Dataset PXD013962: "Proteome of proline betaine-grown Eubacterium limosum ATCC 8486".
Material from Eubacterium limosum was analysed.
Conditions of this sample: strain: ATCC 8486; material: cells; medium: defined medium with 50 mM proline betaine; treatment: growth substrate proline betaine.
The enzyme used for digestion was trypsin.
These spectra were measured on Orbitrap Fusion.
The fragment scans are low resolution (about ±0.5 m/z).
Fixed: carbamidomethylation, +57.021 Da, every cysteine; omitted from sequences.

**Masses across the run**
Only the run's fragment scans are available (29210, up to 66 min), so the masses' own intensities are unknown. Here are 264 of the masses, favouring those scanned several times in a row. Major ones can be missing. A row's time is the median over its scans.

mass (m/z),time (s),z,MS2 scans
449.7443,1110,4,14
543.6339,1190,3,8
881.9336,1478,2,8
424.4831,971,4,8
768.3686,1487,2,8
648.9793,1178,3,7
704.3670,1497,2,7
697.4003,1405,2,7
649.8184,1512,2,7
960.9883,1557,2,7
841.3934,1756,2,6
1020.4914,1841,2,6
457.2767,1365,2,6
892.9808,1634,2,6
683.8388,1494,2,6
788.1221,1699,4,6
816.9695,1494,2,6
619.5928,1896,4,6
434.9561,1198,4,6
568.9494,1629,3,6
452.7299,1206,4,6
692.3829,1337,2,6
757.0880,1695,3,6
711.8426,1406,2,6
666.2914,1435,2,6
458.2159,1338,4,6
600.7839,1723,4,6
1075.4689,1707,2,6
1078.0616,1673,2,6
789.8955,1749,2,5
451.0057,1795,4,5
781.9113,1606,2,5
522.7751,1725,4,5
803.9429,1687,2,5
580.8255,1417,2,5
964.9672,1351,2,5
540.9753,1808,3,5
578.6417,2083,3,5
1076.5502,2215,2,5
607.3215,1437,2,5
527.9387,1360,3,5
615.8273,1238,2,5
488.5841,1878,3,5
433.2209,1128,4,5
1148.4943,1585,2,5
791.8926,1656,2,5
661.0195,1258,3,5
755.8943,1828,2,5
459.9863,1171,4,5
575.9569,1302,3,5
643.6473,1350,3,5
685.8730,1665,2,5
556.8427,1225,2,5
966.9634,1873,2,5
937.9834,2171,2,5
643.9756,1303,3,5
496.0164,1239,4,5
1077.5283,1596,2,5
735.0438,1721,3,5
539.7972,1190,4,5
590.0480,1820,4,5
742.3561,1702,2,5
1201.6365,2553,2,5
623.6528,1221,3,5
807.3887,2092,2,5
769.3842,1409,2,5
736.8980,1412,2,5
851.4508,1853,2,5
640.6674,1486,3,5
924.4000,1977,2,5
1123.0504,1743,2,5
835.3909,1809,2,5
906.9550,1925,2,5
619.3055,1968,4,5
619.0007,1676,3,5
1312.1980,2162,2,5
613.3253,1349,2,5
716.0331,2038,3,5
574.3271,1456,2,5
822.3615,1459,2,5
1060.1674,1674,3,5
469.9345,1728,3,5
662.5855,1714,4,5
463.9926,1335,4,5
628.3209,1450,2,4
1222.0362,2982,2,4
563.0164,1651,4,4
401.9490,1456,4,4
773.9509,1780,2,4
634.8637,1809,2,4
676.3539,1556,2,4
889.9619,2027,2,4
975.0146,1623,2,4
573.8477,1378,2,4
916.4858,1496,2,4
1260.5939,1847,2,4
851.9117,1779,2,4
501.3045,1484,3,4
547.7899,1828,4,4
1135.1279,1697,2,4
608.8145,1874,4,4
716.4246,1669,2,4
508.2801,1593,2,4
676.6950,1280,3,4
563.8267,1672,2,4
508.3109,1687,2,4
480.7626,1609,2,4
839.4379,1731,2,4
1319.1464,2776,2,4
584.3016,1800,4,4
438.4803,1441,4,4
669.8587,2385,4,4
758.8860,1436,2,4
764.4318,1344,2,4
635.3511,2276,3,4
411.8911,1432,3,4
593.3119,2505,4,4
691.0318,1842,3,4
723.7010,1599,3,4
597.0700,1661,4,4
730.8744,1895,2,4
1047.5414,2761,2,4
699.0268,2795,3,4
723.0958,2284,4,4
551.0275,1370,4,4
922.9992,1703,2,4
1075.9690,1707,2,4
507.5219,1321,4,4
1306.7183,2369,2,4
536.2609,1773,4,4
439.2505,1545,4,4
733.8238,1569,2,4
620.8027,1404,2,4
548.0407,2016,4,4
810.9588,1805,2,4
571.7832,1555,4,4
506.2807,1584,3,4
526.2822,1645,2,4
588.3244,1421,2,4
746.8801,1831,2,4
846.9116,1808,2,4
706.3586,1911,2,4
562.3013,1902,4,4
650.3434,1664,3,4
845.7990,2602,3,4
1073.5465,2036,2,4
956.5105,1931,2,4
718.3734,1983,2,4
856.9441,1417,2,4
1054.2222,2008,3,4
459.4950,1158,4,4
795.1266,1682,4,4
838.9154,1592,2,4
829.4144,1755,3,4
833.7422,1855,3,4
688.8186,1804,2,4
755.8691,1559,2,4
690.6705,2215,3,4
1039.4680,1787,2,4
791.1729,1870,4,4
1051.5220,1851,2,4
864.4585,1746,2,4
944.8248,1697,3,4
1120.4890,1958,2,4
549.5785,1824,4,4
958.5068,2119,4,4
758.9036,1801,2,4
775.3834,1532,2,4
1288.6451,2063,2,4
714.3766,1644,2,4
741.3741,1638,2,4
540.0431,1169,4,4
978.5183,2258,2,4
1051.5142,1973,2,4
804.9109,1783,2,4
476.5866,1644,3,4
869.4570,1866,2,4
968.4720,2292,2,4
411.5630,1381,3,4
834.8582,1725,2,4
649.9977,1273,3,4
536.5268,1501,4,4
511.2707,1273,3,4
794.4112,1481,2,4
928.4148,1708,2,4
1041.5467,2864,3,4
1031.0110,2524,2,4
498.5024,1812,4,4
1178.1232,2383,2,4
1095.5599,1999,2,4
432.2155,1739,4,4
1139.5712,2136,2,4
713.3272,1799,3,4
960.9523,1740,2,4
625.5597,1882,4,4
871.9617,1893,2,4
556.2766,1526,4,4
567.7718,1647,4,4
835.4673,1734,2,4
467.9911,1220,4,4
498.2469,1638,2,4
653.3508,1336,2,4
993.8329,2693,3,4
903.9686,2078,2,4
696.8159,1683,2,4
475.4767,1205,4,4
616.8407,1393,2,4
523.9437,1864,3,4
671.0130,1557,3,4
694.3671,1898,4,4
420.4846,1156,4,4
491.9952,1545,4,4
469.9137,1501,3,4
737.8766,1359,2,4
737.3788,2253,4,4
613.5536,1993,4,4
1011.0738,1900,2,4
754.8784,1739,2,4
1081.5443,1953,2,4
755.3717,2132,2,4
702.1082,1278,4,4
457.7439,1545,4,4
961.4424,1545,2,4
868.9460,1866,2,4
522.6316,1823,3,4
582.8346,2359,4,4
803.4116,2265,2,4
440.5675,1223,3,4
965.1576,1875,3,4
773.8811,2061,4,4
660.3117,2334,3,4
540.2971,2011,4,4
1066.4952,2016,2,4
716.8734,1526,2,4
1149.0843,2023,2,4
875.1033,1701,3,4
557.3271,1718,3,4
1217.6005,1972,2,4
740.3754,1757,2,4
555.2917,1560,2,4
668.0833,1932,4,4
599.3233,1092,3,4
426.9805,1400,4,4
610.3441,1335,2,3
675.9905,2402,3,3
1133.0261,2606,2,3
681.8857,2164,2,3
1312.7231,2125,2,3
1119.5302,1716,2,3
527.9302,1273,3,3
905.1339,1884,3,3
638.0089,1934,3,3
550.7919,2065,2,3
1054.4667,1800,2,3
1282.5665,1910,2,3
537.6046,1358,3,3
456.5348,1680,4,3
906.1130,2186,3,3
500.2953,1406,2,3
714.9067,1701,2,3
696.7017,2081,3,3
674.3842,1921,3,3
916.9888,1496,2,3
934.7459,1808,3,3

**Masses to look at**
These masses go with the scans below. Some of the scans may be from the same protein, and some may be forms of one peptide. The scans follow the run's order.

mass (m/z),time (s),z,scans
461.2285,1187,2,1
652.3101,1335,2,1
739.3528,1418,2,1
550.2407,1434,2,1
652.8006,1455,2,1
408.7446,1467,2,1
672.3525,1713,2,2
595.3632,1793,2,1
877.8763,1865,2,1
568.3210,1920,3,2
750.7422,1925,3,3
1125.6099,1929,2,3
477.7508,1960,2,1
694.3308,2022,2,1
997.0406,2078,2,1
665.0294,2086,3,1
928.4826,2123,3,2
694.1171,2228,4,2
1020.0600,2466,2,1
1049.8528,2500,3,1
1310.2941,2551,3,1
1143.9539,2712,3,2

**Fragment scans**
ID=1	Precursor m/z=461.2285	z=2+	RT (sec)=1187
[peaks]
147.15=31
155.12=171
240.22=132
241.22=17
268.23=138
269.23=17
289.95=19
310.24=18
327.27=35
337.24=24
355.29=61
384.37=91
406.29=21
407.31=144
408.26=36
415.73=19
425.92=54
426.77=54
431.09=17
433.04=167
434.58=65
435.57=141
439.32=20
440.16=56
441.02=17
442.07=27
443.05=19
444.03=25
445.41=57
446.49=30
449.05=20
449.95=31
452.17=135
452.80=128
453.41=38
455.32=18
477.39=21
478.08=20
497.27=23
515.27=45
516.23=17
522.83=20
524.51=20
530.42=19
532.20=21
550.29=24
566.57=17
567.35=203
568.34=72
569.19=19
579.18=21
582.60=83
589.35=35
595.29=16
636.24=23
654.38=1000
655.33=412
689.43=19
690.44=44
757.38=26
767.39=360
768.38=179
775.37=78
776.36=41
Putative peptide: GPISCPYK, probability 99%
Source protein: CRISPR-associated endoribonuclease Cas6 (B2M23_03880, A0AAC9QSH4)
Fragment annotation:
mz,ion
147.15,y1
155.12,b2
240.22,a3
268.23,b3
310.24,y2
327.27,a4
337.24,b4-H2O
355.29,b4
384.37,y6²⁺
407.31,y3
408.26,y3 isotope
433.04,y7²⁺
452.17,precursor-H2O²⁺
497.27,b5-H2O
515.27,b5
516.23,b5 isotope
550.29,y4-NH3
567.35,y4
568.34,y4 isotope
654.38,y5
655.33,y5 isotope
757.38,b7-H2O
767.39,y6
768.38,y6 isotope
775.37,b7
776.36,b7 isotope

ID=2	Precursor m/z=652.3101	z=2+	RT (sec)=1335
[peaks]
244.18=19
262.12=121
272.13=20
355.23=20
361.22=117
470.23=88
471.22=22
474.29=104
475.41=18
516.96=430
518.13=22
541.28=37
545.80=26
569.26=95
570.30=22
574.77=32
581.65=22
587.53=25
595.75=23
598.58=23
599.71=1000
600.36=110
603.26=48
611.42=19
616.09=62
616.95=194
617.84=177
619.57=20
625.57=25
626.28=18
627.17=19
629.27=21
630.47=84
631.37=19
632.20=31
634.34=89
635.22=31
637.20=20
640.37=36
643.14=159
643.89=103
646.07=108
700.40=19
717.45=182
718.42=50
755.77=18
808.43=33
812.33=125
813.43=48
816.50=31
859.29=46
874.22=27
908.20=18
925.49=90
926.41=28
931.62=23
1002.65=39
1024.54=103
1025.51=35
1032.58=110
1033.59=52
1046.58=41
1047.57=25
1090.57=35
Putative peptide: EQDDVNEIVSR, probability 99%
Source protein: Arginine repressor (argR, A0AAC9W373)
Fragment annotation:
mz,ion
244.18,y2-H2O
262.12,y2
361.22,y3
470.23,b4-H2O
474.29,y4
475.41,y4 isotope
569.26,b5-H2O
603.26,y5
643.14,precursor-H2O²⁺
717.45,y6
718.42,y6 isotope
812.33,b7-H2O
813.43,b7-H2O isotope
816.50,y7
925.49,b8-H2O
931.62,y8
1024.54,b9-H2O
1046.58,y9
1047.57,y9 isotope

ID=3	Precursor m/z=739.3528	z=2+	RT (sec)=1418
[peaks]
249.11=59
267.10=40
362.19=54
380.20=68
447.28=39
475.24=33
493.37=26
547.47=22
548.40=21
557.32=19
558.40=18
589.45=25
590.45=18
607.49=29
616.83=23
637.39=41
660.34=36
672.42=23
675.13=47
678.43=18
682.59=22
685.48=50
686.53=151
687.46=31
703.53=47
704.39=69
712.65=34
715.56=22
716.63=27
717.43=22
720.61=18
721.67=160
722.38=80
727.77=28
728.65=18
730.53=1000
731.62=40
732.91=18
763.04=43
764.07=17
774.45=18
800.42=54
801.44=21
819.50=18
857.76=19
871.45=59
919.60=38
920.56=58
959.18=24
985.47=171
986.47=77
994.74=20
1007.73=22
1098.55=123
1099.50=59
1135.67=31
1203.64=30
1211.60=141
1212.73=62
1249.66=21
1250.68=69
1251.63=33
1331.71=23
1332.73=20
Putative peptide: EHLINAYTEEMK, probability 99%
Source protein: CRISPR-associated endoribonuclease Cas6 (B2M23_03880, A0AAC9QSH4)
Fragment annotation:
mz,ion
249.11,b2-H2O
267.10,b2
362.19,b3-H2O
380.20,b3
475.24,b4-H2O
589.45,b5-H2O
607.49,b5
637.39,y5
660.34,b6-H2O
678.43,b6
730.53,precursor-H2O²⁺
800.42,y6
801.44,y6 isotope
871.45,y7
985.47,y8
986.47,y8 isotope
1098.55,y9
1099.50,y9 isotope
1211.60,y10
1212.73,y10 isotope

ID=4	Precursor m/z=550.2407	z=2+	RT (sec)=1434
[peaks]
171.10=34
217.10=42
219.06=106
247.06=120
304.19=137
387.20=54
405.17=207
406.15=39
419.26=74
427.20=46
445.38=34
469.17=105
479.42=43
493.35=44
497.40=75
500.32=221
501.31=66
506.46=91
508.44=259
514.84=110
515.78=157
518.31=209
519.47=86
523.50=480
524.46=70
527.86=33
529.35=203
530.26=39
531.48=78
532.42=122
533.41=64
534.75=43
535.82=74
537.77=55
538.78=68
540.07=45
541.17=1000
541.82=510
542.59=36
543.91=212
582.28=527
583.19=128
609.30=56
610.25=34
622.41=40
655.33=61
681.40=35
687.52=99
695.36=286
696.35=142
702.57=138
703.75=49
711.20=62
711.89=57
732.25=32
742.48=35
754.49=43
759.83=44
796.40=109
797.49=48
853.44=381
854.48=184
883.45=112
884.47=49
Putative peptide: DMGTIYDER, probability 99%
Source protein: Arginine repressor (argR, A0AAC9W373)
Fragment annotation:
mz,ion
219.06,a2
247.06,b2
304.19,y2 or b3
387.20,b4-H2O
405.17,b4
406.15,b4 isotope
419.26,y3
427.20,y7²⁺
500.32,b5-H2O
501.31,b5-H2O isotope
518.31,b5
519.47,b5 isotope
541.17,precursor-H2O²⁺
582.28,y4
583.19,y4 isotope
681.40,b6
695.36,y5
696.35,y5 isotope
796.40,y6
797.49,y6 isotope
853.44,y7
854.48,y7 isotope

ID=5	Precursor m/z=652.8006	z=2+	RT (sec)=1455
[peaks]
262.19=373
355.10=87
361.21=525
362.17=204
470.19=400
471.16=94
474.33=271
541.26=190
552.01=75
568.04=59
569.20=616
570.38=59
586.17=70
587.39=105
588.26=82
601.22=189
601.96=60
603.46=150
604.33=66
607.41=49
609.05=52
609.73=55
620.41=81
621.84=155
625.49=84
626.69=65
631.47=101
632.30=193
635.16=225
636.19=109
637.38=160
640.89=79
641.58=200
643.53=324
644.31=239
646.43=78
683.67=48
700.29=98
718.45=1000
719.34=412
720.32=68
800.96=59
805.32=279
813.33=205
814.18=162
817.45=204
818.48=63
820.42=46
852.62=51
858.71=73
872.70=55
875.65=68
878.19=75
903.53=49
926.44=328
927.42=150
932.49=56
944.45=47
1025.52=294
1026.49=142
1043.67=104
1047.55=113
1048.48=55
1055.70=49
Compared with scan 2, this peptide measures about 0.98 Da heavier. The peaks in common include that scan's y2, y3, y4 and y5.
Putative peptide: EQDDVN[+0.9840]EIVSR, probability 95%
Source protein: Arginine repressor (argR, A0AAC9W373)
Fragment annotation:
mz,ion
262.19,y2
355.10,b3-H2O
361.21,y3
470.19,b4-H2O
474.33,y4
569.20,b5-H2O
587.39,b5
603.46,y5
604.33,y5 isotope
643.53,precursor-H2O²⁺
718.45,y6
719.34,y6 isotope
813.33,b7-H2O
817.45,y7
818.48,y7 isotope
926.44,b8-H2O
932.49,y8
944.45,b8
1025.52,b9-H2O
1047.55,y9
1048.48,y9 isotope

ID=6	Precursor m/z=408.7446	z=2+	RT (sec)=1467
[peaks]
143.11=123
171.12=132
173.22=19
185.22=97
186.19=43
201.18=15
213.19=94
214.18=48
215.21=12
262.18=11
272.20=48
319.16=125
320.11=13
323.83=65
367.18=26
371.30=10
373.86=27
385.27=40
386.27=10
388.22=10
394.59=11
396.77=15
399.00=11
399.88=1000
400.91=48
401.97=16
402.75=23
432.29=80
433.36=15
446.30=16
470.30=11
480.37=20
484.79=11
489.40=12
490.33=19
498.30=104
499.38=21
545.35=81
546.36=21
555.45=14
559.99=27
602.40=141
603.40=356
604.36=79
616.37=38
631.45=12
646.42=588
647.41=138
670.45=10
Putative peptide: GITLLGDK, probability 99%
Source protein: CRISPR-associated endoribonuclease Cas6 (B2M23_03880, A0AAC9QSH4)
Fragment annotation:
mz,ion
143.11,a2
171.12,b2
272.20,b3
319.16,y3
323.83,y6²⁺
367.18,b4-H2O
385.27,b4
386.27,b4 isotope
399.88,precursor-H2O²⁺
432.29,y4
433.36,y4 isotope
480.37,b5-H2O
498.30,b5
499.38,b5 isotope
545.35,y5
546.36,y5 isotope
646.42,y6
647.41,y6 isotope

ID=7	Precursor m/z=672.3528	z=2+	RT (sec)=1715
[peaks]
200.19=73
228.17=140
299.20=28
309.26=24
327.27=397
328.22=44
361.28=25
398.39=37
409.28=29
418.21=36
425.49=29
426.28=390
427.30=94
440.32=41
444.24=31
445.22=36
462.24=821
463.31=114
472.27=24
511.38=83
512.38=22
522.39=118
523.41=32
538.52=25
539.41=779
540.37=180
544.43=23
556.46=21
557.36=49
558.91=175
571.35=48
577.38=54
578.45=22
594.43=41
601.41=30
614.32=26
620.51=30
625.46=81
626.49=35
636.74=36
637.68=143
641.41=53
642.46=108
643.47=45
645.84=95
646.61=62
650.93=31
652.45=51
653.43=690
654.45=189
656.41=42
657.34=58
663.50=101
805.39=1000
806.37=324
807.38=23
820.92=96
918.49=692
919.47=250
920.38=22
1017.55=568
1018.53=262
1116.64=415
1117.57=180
Putative peptide: NIVVLMPDTGER, probability 99%
Source protein: Cysteine synthase (B2M23_03850, A0AAC9QSC8)
Fragment annotation:
mz,ion
200.19,a2
228.17,b2
299.20,a3
309.26,b3-H2O
327.27,b3
361.28,y3
398.39,a4
409.28,b4-NH3
426.28,b4
427.30,b4 isotope
444.24,y4-H2O
445.22,y4-NH3
462.24,y4
463.31,y4 isotope
511.38,a5
522.39,b5-NH3
523.41,b5-NH3 isotope
539.41,b5
540.37,b5 isotope
558.91,y10²⁺
577.38,y5
578.45,y5 isotope
642.46,a6
652.45,b6-H2O
653.43,b6-NH3
654.45,b6-NH3 isotope
656.41,y6-H2O
657.34,y6-NH3
663.50,precursor-H2O²⁺
805.39,y7
806.37,y7 isotope
918.49,y8
919.47,y8 isotope
1017.55,y9
1018.53,y9 isotope
1116.64,y10
1117.57,y10 isotope

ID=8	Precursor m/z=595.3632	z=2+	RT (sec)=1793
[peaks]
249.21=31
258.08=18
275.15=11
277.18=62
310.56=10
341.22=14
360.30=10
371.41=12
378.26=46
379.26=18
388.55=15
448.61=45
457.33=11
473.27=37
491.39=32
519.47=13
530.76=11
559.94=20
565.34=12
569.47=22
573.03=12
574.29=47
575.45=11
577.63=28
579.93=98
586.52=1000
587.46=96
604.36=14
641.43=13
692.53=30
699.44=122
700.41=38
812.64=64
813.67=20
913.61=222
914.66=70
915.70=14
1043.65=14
Putative peptide: IYTLTPLIQK, probability 99%
Source protein: CRISPR-associated endoribonuclease Cas6 (B2M23_03880, A0AAC9QSH4)
Fragment annotation:
mz,ion
249.21,a2
277.18,b2
378.26,b3
473.27,b4-H2O
491.39,b4
574.29,b5-H2O
575.45,b5-H2O isotope
586.52,precursor-H2O²⁺
699.44,y6
700.41,y6 isotope
812.64,y7
813.67,y7 isotope
913.61,y8
914.66,y8 isotope
1043.65,b9

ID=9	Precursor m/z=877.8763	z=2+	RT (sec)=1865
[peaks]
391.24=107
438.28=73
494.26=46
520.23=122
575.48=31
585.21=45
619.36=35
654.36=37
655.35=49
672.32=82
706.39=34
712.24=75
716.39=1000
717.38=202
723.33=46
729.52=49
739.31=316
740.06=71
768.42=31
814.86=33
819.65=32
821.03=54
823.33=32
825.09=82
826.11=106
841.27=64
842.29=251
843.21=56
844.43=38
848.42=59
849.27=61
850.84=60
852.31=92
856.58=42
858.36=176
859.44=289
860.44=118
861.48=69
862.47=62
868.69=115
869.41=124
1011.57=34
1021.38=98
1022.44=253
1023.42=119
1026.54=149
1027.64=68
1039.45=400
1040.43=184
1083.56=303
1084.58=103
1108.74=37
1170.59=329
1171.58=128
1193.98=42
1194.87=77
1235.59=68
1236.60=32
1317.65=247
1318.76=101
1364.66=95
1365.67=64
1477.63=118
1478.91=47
Putative peptide: NYCFSGFYPVESER, probability 99%
Source protein: CRISPR-associated endoribonuclease Cas6 (B2M23_03880, A0AAC9QSH4)
Fragment annotation:
mz,ion
391.24,y3
438.28,b3
520.23,y4
585.21,b4
619.36,y5
654.36,b5-H2O
655.35,b5-NH3
672.32,b5
712.24,b6-NH3
716.39,y6
717.38,y6 isotope
739.31,y12²⁺
821.03,y13²⁺
848.42,a7
858.36,b7-H2O
859.44,b7-NH3
860.44,b7-NH3 isotope
868.69,precursor-H2O²⁺
1021.38,b8-H2O
1022.44,b8-NH3
1023.42,b8-NH3 isotope
1026.54,y8
1027.64,y8 isotope
1039.45,b8
1040.43,b8 isotope
1083.56,y9
1084.58,y9 isotope
1170.59,y10
1171.58,y10 isotope
1235.59,b10
1236.60,b10 isotope
1317.65,y11
1318.76,y11 isotope
1364.66,b11
1365.67,b11 isotope
1477.63,y12

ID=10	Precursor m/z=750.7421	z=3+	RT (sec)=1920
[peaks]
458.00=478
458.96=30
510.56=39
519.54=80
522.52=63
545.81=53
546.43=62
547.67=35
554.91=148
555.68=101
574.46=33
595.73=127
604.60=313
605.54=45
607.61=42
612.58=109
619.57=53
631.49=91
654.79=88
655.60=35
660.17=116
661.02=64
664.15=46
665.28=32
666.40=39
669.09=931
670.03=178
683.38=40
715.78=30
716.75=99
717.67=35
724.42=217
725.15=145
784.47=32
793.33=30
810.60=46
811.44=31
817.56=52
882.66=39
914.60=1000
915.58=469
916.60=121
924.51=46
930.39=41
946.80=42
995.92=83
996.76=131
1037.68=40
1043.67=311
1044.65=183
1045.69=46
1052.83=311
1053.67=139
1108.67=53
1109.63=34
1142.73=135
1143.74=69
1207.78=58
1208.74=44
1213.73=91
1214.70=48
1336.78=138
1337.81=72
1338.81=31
Putative peptide: EKNPDVQIIAVEPWGSQVLK, probability 99%
Source protein: Cysteine synthase (B2M23_03850, A0AAC9QSC8)
Fragment annotation:
mz,ion
458.00,y8²⁺
519.54,b9²⁺
554.91,b10²⁺
574.46,y5
604.60,b11²⁺
607.61,y11²⁺
631.49,y6
660.17,b12-H2O²⁺
664.15,y12²⁺
666.40,b6-NH3
669.09,b12²⁺
683.38,b6
784.47,y14²⁺
810.60,b14²⁺
817.56,y7
914.60,y8
915.58,y8 isotope
924.51,b8
946.80,b17²⁺
995.92,b18²⁺
1037.68,b9
1043.67,y9
1044.65,y9 isotope
1052.83,b19²⁺
1108.67,b10
1109.63,b10 isotope
1142.73,y10
1143.74,y10 isotope
1207.78,b11
1208.74,b11 isotope
1213.73,y11
1214.70,y11 isotope
1336.78,b12
1337.81,b12 isotope

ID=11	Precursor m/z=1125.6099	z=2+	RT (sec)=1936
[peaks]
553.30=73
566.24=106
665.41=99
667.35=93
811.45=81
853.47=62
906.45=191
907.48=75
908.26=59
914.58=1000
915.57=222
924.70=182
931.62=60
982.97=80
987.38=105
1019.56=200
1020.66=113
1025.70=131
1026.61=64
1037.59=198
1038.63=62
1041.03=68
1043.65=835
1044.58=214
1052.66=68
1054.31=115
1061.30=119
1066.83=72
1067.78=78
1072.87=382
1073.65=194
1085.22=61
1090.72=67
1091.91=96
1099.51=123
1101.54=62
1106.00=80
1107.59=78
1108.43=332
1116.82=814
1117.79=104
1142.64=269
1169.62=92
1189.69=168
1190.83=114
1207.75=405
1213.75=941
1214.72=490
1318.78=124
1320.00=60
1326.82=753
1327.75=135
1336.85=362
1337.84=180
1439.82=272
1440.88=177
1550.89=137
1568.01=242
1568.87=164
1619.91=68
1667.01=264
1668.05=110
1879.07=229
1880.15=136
The same neutral mass as scan 10, at another charge and at about the same time. The peaks in common include scan 10's b8, b9, b11, b12, y8, y9, y10 and y11.
Putative peptide: EKNPDVQIIAVEPWGSQVLK, probability 99%
Source protein: Cysteine synthase (B2M23_03850, A0AAC9QSC8)
Fragment annotation:
mz,ion
566.24,b5-H2O
665.41,b6-H2O
811.45,b7
906.45,b8-H2O
914.58,y8
915.57,y8 isotope
924.70,b8
1019.56,b9-H2O
1025.70,y9-H2O
1037.59,b9
1038.63,b9 isotope
1043.65,y9
1044.58,y9 isotope
1061.30,y19²⁺
1090.72,b10-H2O
1116.82,precursor-H2O²⁺
1142.64,y10
1189.69,b11-H2O
1190.83,b11-H2O isotope
1207.75,b11
1213.75,y11
1214.72,y11 isotope
1318.78,b12-H2O
1326.82,y12
1327.75,y12 isotope
1336.85,b12
1337.84,b12 isotope
1439.82,y13
1440.88,y13 isotope
1550.89,y14-NH3
1568.01,y14
1568.87,y14 isotope
1619.91,b14
1667.01,y15
1668.05,y15 isotope
1879.07,y17
1880.15,y17 isotope

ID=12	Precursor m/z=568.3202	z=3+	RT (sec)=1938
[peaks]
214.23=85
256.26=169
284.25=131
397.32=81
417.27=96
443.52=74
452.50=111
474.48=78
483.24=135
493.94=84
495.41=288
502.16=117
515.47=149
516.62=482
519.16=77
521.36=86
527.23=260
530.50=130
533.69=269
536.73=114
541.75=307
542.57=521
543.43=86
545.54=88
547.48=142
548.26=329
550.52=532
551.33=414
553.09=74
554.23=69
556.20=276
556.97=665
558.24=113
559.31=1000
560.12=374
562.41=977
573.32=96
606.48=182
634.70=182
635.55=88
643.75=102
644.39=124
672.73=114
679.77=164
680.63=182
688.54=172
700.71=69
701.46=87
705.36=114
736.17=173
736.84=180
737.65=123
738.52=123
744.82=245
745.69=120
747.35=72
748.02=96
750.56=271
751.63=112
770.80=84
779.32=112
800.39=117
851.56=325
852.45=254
Putative peptide: VNIFVAGVGTGGTLGGVGK, probability 99%
Source protein: Cysteine synthase (B2M23_03850, A0AAC9QSC8)
Fragment annotation:
mz,ion
214.23,b2
417.27,y5
443.52,y11-H2O²⁺
452.50,y11²⁺
474.48,b4
530.50,y13²⁺ or y6
536.73,b12²⁺
562.41,precursor-H2O³⁺
573.32,b5
644.39,b6
688.54,y8
700.71,b16²⁺
701.46,b7
750.56,b17²⁺
800.39,b8

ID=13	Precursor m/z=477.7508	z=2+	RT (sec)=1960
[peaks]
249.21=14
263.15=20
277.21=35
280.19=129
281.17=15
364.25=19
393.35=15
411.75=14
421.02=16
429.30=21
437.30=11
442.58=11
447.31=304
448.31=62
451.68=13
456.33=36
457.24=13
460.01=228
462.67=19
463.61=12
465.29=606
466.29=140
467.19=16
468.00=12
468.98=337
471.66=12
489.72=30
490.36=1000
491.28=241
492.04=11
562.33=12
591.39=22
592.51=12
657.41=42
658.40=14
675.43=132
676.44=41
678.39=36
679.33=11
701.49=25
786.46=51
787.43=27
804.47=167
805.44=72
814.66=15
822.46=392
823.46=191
Putative peptide: YLSTPLFN, probability 99%
Source protein: Cysteine synthase (B2M23_03850, A0AAC9QSC8)
Fragment annotation:
mz,ion
263.15,y2-NH3
277.21,b2
280.19,y2
447.31,b4-H2O
448.31,b4-H2O isotope
465.29,b4
466.29,b4 isotope
468.98,precursor-H2O²⁺
490.36,y4
491.28,y4 isotope
591.39,y5
657.41,b6-H2O
658.40,b6-H2O isotope
675.43,b6
676.44,b6 isotope
678.39,y6
679.33,y6 isotope
804.47,b7-H2O
805.44,b7-H2O isotope
822.46,b7
823.46,b7 isotope

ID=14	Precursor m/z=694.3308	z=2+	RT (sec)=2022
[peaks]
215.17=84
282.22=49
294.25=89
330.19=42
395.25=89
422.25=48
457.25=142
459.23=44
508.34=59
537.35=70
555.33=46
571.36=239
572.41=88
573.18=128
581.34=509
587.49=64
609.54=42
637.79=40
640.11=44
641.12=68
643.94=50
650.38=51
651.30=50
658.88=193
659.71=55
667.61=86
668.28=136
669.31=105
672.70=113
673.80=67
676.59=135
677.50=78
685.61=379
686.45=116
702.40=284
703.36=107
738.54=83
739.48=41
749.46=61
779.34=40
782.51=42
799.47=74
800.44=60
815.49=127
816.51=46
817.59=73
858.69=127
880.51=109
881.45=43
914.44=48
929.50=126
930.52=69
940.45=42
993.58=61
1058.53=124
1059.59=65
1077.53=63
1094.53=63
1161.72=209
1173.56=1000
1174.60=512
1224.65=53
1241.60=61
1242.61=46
Putative peptide: TIDENLMNYFK, probability 99%
Source protein: CRISPR-associated endoribonuclease Cas6 (B2M23_03880, A0AAC9QSH4)
Fragment annotation:
mz,ion
215.17,b2
294.25,y2
330.19,b3
457.25,y3
459.23,b4
555.33,b5-H2O
571.36,y4
572.41,y4 isotope
573.18,b5
587.49,y9²⁺
643.94,y10²⁺
668.28,b6-H2O
685.61,precursor-H2O²⁺
702.40,y5
703.36,y5 isotope
799.47,b7-H2O
815.49,y6
816.51,y6 isotope
914.44,b8-NH3
929.50,y7
930.52,y7 isotope
1058.53,y8
1059.59,y8 isotope
1077.53,b9-NH3
1094.53,b9
1173.56,y9
1174.60,y9 isotope
1224.65,b10-NH3
1241.60,b10
1242.61,b10 isotope

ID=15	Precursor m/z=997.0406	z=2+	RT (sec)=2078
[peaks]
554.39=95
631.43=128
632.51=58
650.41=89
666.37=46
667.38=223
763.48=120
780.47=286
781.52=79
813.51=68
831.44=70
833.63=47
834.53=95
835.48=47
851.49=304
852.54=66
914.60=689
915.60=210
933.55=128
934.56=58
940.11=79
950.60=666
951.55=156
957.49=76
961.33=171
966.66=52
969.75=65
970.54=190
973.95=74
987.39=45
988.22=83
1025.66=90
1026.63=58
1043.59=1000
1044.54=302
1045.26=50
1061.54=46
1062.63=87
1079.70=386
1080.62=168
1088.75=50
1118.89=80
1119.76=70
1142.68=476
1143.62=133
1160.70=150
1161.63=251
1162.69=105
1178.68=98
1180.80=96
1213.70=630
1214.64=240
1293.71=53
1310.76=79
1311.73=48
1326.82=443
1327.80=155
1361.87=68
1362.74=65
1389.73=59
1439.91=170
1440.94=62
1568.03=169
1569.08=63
Against scan 10, this peptide measures about 257.14 Da lighter. The peaks in common include scan 10's y6, y8, y9, y10 and y11. Shifted by that mass: scan 10's b8 to 667.38 (b6 here), b9 to 780.47 (b7 here), b10 to 851.49 (b8 here), b11 to 950.60 (b9 here), b12 to 1079.70 (b10 here).
Putative peptide: NPDVQIIAVEPWGSQVLK, probability 99%
Source protein: Cysteine synthase (B2M23_03850, A0AAC9QSC8)
Fragment annotation:
mz,ion
554.39,b5
631.43,y6
632.51,y6 isotope
650.41,b6-NH3
667.38,b6
763.48,b7-NH3
780.47,b7
781.52,b7 isotope
833.63,b8-H2O
834.53,b8-NH3
835.48,b8-NH3 isotope
851.49,b8
852.54,b8 isotope
914.60,y8
915.60,y8 isotope
933.55,b9-NH3
934.56,b9-NH3 isotope
940.11,y17²⁺
950.60,b9
951.55,b9 isotope
988.22,precursor-H2O²⁺
1025.66,y9-H2O
1043.59,y9
1044.54,y9 isotope
1061.54,b10-H2O
1062.63,b10-NH3
1079.70,b10
1080.62,b10 isotope
1142.68,y10
1143.62,y10 isotope
1213.70,y11
1214.64,y11 isotope
1326.82,y12
1327.80,y12 isotope
1362.74,b12
1439.91,y13
1440.94,y13 isotope
1568.03,y14
1569.08,y14 isotope

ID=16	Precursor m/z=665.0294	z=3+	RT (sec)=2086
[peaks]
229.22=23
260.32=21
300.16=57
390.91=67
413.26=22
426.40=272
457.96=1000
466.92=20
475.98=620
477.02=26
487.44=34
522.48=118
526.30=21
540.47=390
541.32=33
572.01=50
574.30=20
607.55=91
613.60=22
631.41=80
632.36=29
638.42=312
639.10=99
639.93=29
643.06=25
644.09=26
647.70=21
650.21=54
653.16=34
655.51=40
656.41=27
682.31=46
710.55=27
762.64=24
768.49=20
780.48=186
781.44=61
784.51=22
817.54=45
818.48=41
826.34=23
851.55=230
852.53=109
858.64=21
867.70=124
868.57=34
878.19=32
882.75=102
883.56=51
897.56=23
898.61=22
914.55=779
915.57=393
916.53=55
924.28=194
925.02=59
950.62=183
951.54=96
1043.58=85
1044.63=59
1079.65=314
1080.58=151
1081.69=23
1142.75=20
The same neutral mass as scan 15, in a different charge state and at about the same time. Shared peaks include scan 15's b7, b8, b9, b10, y6, y8, y9 and y10.
Putative peptide: NPDVQIIAVEPWGSQVLK, probability 99%
Source protein: Cysteine synthase (B2M23_03850, A0AAC9QSC8)
Fragment annotation:
mz,ion
260.32,y2
426.40,b4 or b8²⁺
457.96,y8²⁺
475.98,b9²⁺
487.44,y4
522.48,y9²⁺
526.30,a5
540.47,b10²⁺
572.01,y10²⁺
607.55,y11²⁺
631.41,y6
632.36,y6 isotope
710.55,b13²⁺
780.48,b7
781.44,b7 isotope
784.51,y14²⁺
817.54,y7
851.55,b8
852.53,b8 isotope
867.70,b16²⁺
882.75,y16-H2O²⁺
897.56,y8-NH3
914.55,y8
915.57,y8 isotope
924.28,b17²⁺
950.62,b9
951.54,b9 isotope
1043.58,y9
1044.63,y9 isotope
1079.65,b10
1080.58,b10 isotope
1142.75,y10

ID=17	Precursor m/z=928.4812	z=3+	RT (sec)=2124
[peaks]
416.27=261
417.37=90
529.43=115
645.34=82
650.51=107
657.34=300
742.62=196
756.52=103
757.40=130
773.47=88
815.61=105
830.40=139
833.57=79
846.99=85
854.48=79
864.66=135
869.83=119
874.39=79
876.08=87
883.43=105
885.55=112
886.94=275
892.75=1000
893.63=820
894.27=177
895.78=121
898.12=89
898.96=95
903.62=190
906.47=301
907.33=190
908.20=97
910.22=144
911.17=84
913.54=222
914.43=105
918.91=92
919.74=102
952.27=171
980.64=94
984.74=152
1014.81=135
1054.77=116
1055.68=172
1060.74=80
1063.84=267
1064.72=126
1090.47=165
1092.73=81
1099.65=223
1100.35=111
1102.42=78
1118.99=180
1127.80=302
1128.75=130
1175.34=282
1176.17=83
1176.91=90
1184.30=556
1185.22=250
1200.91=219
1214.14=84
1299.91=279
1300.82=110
Putative peptide: no peptide assigned

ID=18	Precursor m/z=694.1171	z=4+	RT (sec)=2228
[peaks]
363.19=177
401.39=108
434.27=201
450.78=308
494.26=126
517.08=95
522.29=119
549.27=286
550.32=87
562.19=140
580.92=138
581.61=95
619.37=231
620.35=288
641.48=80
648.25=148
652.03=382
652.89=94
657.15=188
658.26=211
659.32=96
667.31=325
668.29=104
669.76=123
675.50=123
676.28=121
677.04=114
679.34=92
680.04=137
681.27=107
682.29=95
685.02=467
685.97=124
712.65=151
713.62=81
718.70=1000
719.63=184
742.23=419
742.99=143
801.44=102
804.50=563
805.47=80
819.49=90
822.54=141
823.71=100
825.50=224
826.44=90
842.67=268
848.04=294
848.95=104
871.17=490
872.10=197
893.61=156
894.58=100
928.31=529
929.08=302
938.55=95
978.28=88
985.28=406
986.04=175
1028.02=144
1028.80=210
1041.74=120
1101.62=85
Putative peptide: HIAAEPVTVNPEIIYHAILAADAMGR with an M+1 precursor, probability 90%; or HIAAEPVTVN[+0.9840]PEIIYHAILAADAMGR, probability 10%
A deamidated peptide is hard to tell from a heavier isotope of the unmodified one.
Source protein: Glycerol dehydrogenase (dhaD_2, A0A6N3GCF8)
Fragment annotation (top candidate):
mz,ion
363.19,y3
434.27,y4
522.29,b5
549.27,y5
550.32,y5 isotope
619.37,b6
620.35,y6
652.03,y18³⁺
718.70,b20³⁺ or y20³⁺
742.23,b21³⁺
801.44,b8-H2O
804.50,y8
805.47,y8 isotope
819.49,b8
822.54,y15²⁺
871.17,y16²⁺
928.31,y17²⁺
985.28,b18²⁺
1028.02,y19²⁺
1041.74,b19²⁺
1101.62,a11

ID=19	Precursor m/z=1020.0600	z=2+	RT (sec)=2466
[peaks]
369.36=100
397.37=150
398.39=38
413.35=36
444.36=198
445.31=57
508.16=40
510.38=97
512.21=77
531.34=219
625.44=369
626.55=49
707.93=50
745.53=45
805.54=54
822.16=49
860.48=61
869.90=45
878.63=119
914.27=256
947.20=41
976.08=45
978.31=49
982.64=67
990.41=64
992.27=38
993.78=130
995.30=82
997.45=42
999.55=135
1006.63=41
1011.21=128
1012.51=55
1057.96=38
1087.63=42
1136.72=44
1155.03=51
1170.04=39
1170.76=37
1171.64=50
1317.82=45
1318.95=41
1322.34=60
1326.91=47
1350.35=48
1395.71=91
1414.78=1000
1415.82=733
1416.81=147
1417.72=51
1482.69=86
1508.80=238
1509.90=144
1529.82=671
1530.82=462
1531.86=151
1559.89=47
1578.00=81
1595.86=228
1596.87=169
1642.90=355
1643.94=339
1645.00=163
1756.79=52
Putative peptide: VLAIIDPFFYDTLSPSLK, probability 99%
Source protein: Glycerol dehydrogenase (dhaD_2, A0A6N3GCF8)
Fragment annotation:
mz,ion
369.36,a4
397.37,b4
398.39,b4 isotope
444.36,y4
445.31,y4 isotope
510.38,b5
531.34,y5
625.44,b6
626.55,b6 isotope
707.93,y12²⁺
745.53,y7
822.16,y14²⁺
860.48,y8
878.63,y15²⁺
914.27,y16²⁺
999.55,b9-NH3
1006.63,y9-NH3
1011.21,precursor-H2O²⁺
1170.76,y10
1317.82,y11
1318.95,y11 isotope
1395.71,b12
1414.78,y12
1415.82,y12 isotope
1508.80,b13
1509.90,b13 isotope
1529.82,y13
1530.82,y13 isotope
1578.00,b14-H2O
1595.86,b14
1596.87,b14 isotope
1642.90,y14
1643.94,y14 isotope

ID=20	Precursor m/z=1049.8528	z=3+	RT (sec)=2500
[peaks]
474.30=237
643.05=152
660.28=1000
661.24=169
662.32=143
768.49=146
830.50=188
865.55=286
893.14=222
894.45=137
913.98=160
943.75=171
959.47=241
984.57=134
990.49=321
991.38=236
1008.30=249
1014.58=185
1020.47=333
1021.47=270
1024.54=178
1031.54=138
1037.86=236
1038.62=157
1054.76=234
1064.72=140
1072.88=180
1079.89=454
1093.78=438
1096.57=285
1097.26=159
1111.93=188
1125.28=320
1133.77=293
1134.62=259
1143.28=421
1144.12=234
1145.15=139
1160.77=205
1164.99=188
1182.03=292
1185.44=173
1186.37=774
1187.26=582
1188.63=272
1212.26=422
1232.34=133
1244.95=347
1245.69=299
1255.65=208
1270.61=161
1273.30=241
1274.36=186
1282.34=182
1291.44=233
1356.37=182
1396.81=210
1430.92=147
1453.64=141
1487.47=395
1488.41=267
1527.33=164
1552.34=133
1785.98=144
Putative peptide: ITLQLAQNPMAQELAYMALGCGLGENNAR, probability 90%
Source protein: CRISPR-associated endoribonuclease Cas6 (B2M23_03880, A0AAC9QSH4)
Fragment annotation:
mz,ion
474.30,y4
660.28,y6
661.24,y6 isotope
768.49,b7
830.50,y8
865.55,b8-NH3
959.47,b17²⁺
990.49,y9
991.38,y9 isotope
1079.89,b20²⁺
1133.77,y21²⁺
1160.77,y11
1244.95,b23²⁺
1273.30,b24²⁺
1487.47,b28²⁺
1785.98,b16

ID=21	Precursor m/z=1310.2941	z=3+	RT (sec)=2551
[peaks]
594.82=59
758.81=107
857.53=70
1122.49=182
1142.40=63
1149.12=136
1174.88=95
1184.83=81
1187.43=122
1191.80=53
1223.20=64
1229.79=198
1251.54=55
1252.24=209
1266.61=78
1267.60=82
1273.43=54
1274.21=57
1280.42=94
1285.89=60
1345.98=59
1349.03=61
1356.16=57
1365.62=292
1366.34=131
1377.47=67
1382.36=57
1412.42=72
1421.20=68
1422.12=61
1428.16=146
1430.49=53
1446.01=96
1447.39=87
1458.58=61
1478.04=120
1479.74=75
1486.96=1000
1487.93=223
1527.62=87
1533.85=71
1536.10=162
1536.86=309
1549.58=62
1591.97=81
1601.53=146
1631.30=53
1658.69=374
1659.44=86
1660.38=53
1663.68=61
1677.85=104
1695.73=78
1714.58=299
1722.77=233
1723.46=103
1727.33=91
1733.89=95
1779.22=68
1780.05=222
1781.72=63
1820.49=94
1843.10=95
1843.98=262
Putative peptide: no confident match

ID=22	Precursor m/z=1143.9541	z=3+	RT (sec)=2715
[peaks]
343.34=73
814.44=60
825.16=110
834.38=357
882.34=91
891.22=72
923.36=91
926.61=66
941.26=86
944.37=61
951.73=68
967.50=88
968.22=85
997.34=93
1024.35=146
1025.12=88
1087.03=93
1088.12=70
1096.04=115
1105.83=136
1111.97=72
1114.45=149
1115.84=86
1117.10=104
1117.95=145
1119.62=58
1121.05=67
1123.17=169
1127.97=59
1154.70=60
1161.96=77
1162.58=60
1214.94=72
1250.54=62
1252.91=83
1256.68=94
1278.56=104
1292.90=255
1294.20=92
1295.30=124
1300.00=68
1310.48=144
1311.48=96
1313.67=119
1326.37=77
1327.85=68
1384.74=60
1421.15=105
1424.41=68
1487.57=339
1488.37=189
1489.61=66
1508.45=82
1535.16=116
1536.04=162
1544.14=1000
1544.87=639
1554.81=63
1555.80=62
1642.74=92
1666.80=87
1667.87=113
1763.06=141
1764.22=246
Putative peptide: GEPAGFHAIQGIGANFVPAVLDLDIIDEIIPVK with an M+1 precursor, probability 80%; or something unlisted, probability 20%
Source protein: Cysteine synthase (B2M23_03850, A0AAC9QSC8), if the peptide is right
Fragment annotation:
mz,ion
343.34,y3
825.16,b17-H2O²⁺
834.38,b17²⁺
882.34,y16²⁺
926.61,y8
1024.35,b21²⁺
1154.70,y10
1161.96,b12-NH3
1300.00,b26-H2O²⁺
1421.15,b15
1487.57,b29²⁺
1535.16,b30-H2O²⁺
1544.14,b30²⁺
1763.06,y16
1764.22,b18

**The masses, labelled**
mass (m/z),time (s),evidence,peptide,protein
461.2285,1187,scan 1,GPISCPYK,CRISPR-associated endoribonuclease Cas6 (A0AAC9QSH4)
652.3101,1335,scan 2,EQDDVNEIVSR,argR
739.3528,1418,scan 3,EHLINAYTEEMK,CRISPR-associated endoribonuclease Cas6 (A0AAC9QSH4)
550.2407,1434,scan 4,DMGTIYDER,argR
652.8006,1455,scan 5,EQDDVN[+0.9840]EIVSR,argR
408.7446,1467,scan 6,GITLLGDK,CRISPR-associated endoribonuclease Cas6 (A0AAC9QSH4)
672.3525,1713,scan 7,NIVVLMPDTGER,Cysteine synthase (A0AAC9QSC8)
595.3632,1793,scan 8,IYTLTPLIQK,CRISPR-associated endoribonuclease Cas6 (A0AAC9QSH4)
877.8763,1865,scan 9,NYCFSGFYPVESER,CRISPR-associated endoribonuclease Cas6 (A0AAC9QSH4)
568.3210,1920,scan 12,VNIFVAGVGTGGTLGGVGK,Cysteine synthase (A0AAC9QSC8)
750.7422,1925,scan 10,EKNPDVQIIAVEPWGSQVLK,Cysteine synthase (A0AAC9QSC8)
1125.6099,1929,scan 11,EKNPDVQIIAVEPWGSQVLK,Cysteine synthase (A0AAC9QSC8)
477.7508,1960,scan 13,YLSTPLFN,Cysteine synthase (A0AAC9QSC8)
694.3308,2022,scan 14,TIDENLMNYFK,CRISPR-associated endoribonuclease Cas6 (A0AAC9QSH4)
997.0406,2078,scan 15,NPDVQIIAVEPWGSQVLK,Cysteine synthase (A0AAC9QSC8)
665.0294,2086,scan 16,NPDVQIIAVEPWGSQVLK,Cysteine synthase (A0AAC9QSC8)
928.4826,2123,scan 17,not assigned,-
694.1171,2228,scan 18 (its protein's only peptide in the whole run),HIAAEPVTVNPEIIYHAILAADAMGR with an M+1 precursor,Glycerol dehydrogenase (A0A6N3GCF8) (rests on one peptide)
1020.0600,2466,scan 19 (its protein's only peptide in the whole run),VLAIIDPFFYDTLSPSLK,Glycerol dehydrogenase (A0A6N3GCF8) (rests on one peptide)
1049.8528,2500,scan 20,ITLQLAQNPMAQELAYMALGCGLGENNAR,CRISPR-associated endoribonuclease Cas6 (A0AAC9QSH4)
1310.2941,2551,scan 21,not assigned,-
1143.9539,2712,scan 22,GEPAGFHAIQGIGANFVPAVLDLDIIDEIIPVK with an M+1 precursor (uncertain),"Cysteine synthase (A0AAC9QSC8), if the peptide is right"

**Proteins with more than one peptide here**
- Scans 1, 3, 6, 8, 9, 14 and 20: 7 peptides of CRISPR-associated endoribonuclease Cas6 (B2M23_03880, A0AAC9QSH4). These scans cover residues 50-63, 77-99, 116-125 and 176-220 of its 230 residues.
- Scans 2, 4 and 5: 2 peptides of Arginine repressor (argR, A0AAC9W373). These scans cover residues 66-74 and 133-143 of its 150 residues.
- Scans 7, 10, 11, 12, 13, 15 and 16: 5 peptides of Cysteine synthase (B2M23_03850, A0AAC9QSC8). These scans cover residues 172-190, 194-213 and 289-308 of its 308 residues. Scan 22 may belong here too.
- Scans 18 and 19: 2 peptides of Glycerol dehydrogenase (dhaD_2, A0A6N3GCF8). These scans cover residues 36-53 and 340-365 of its 376 residues.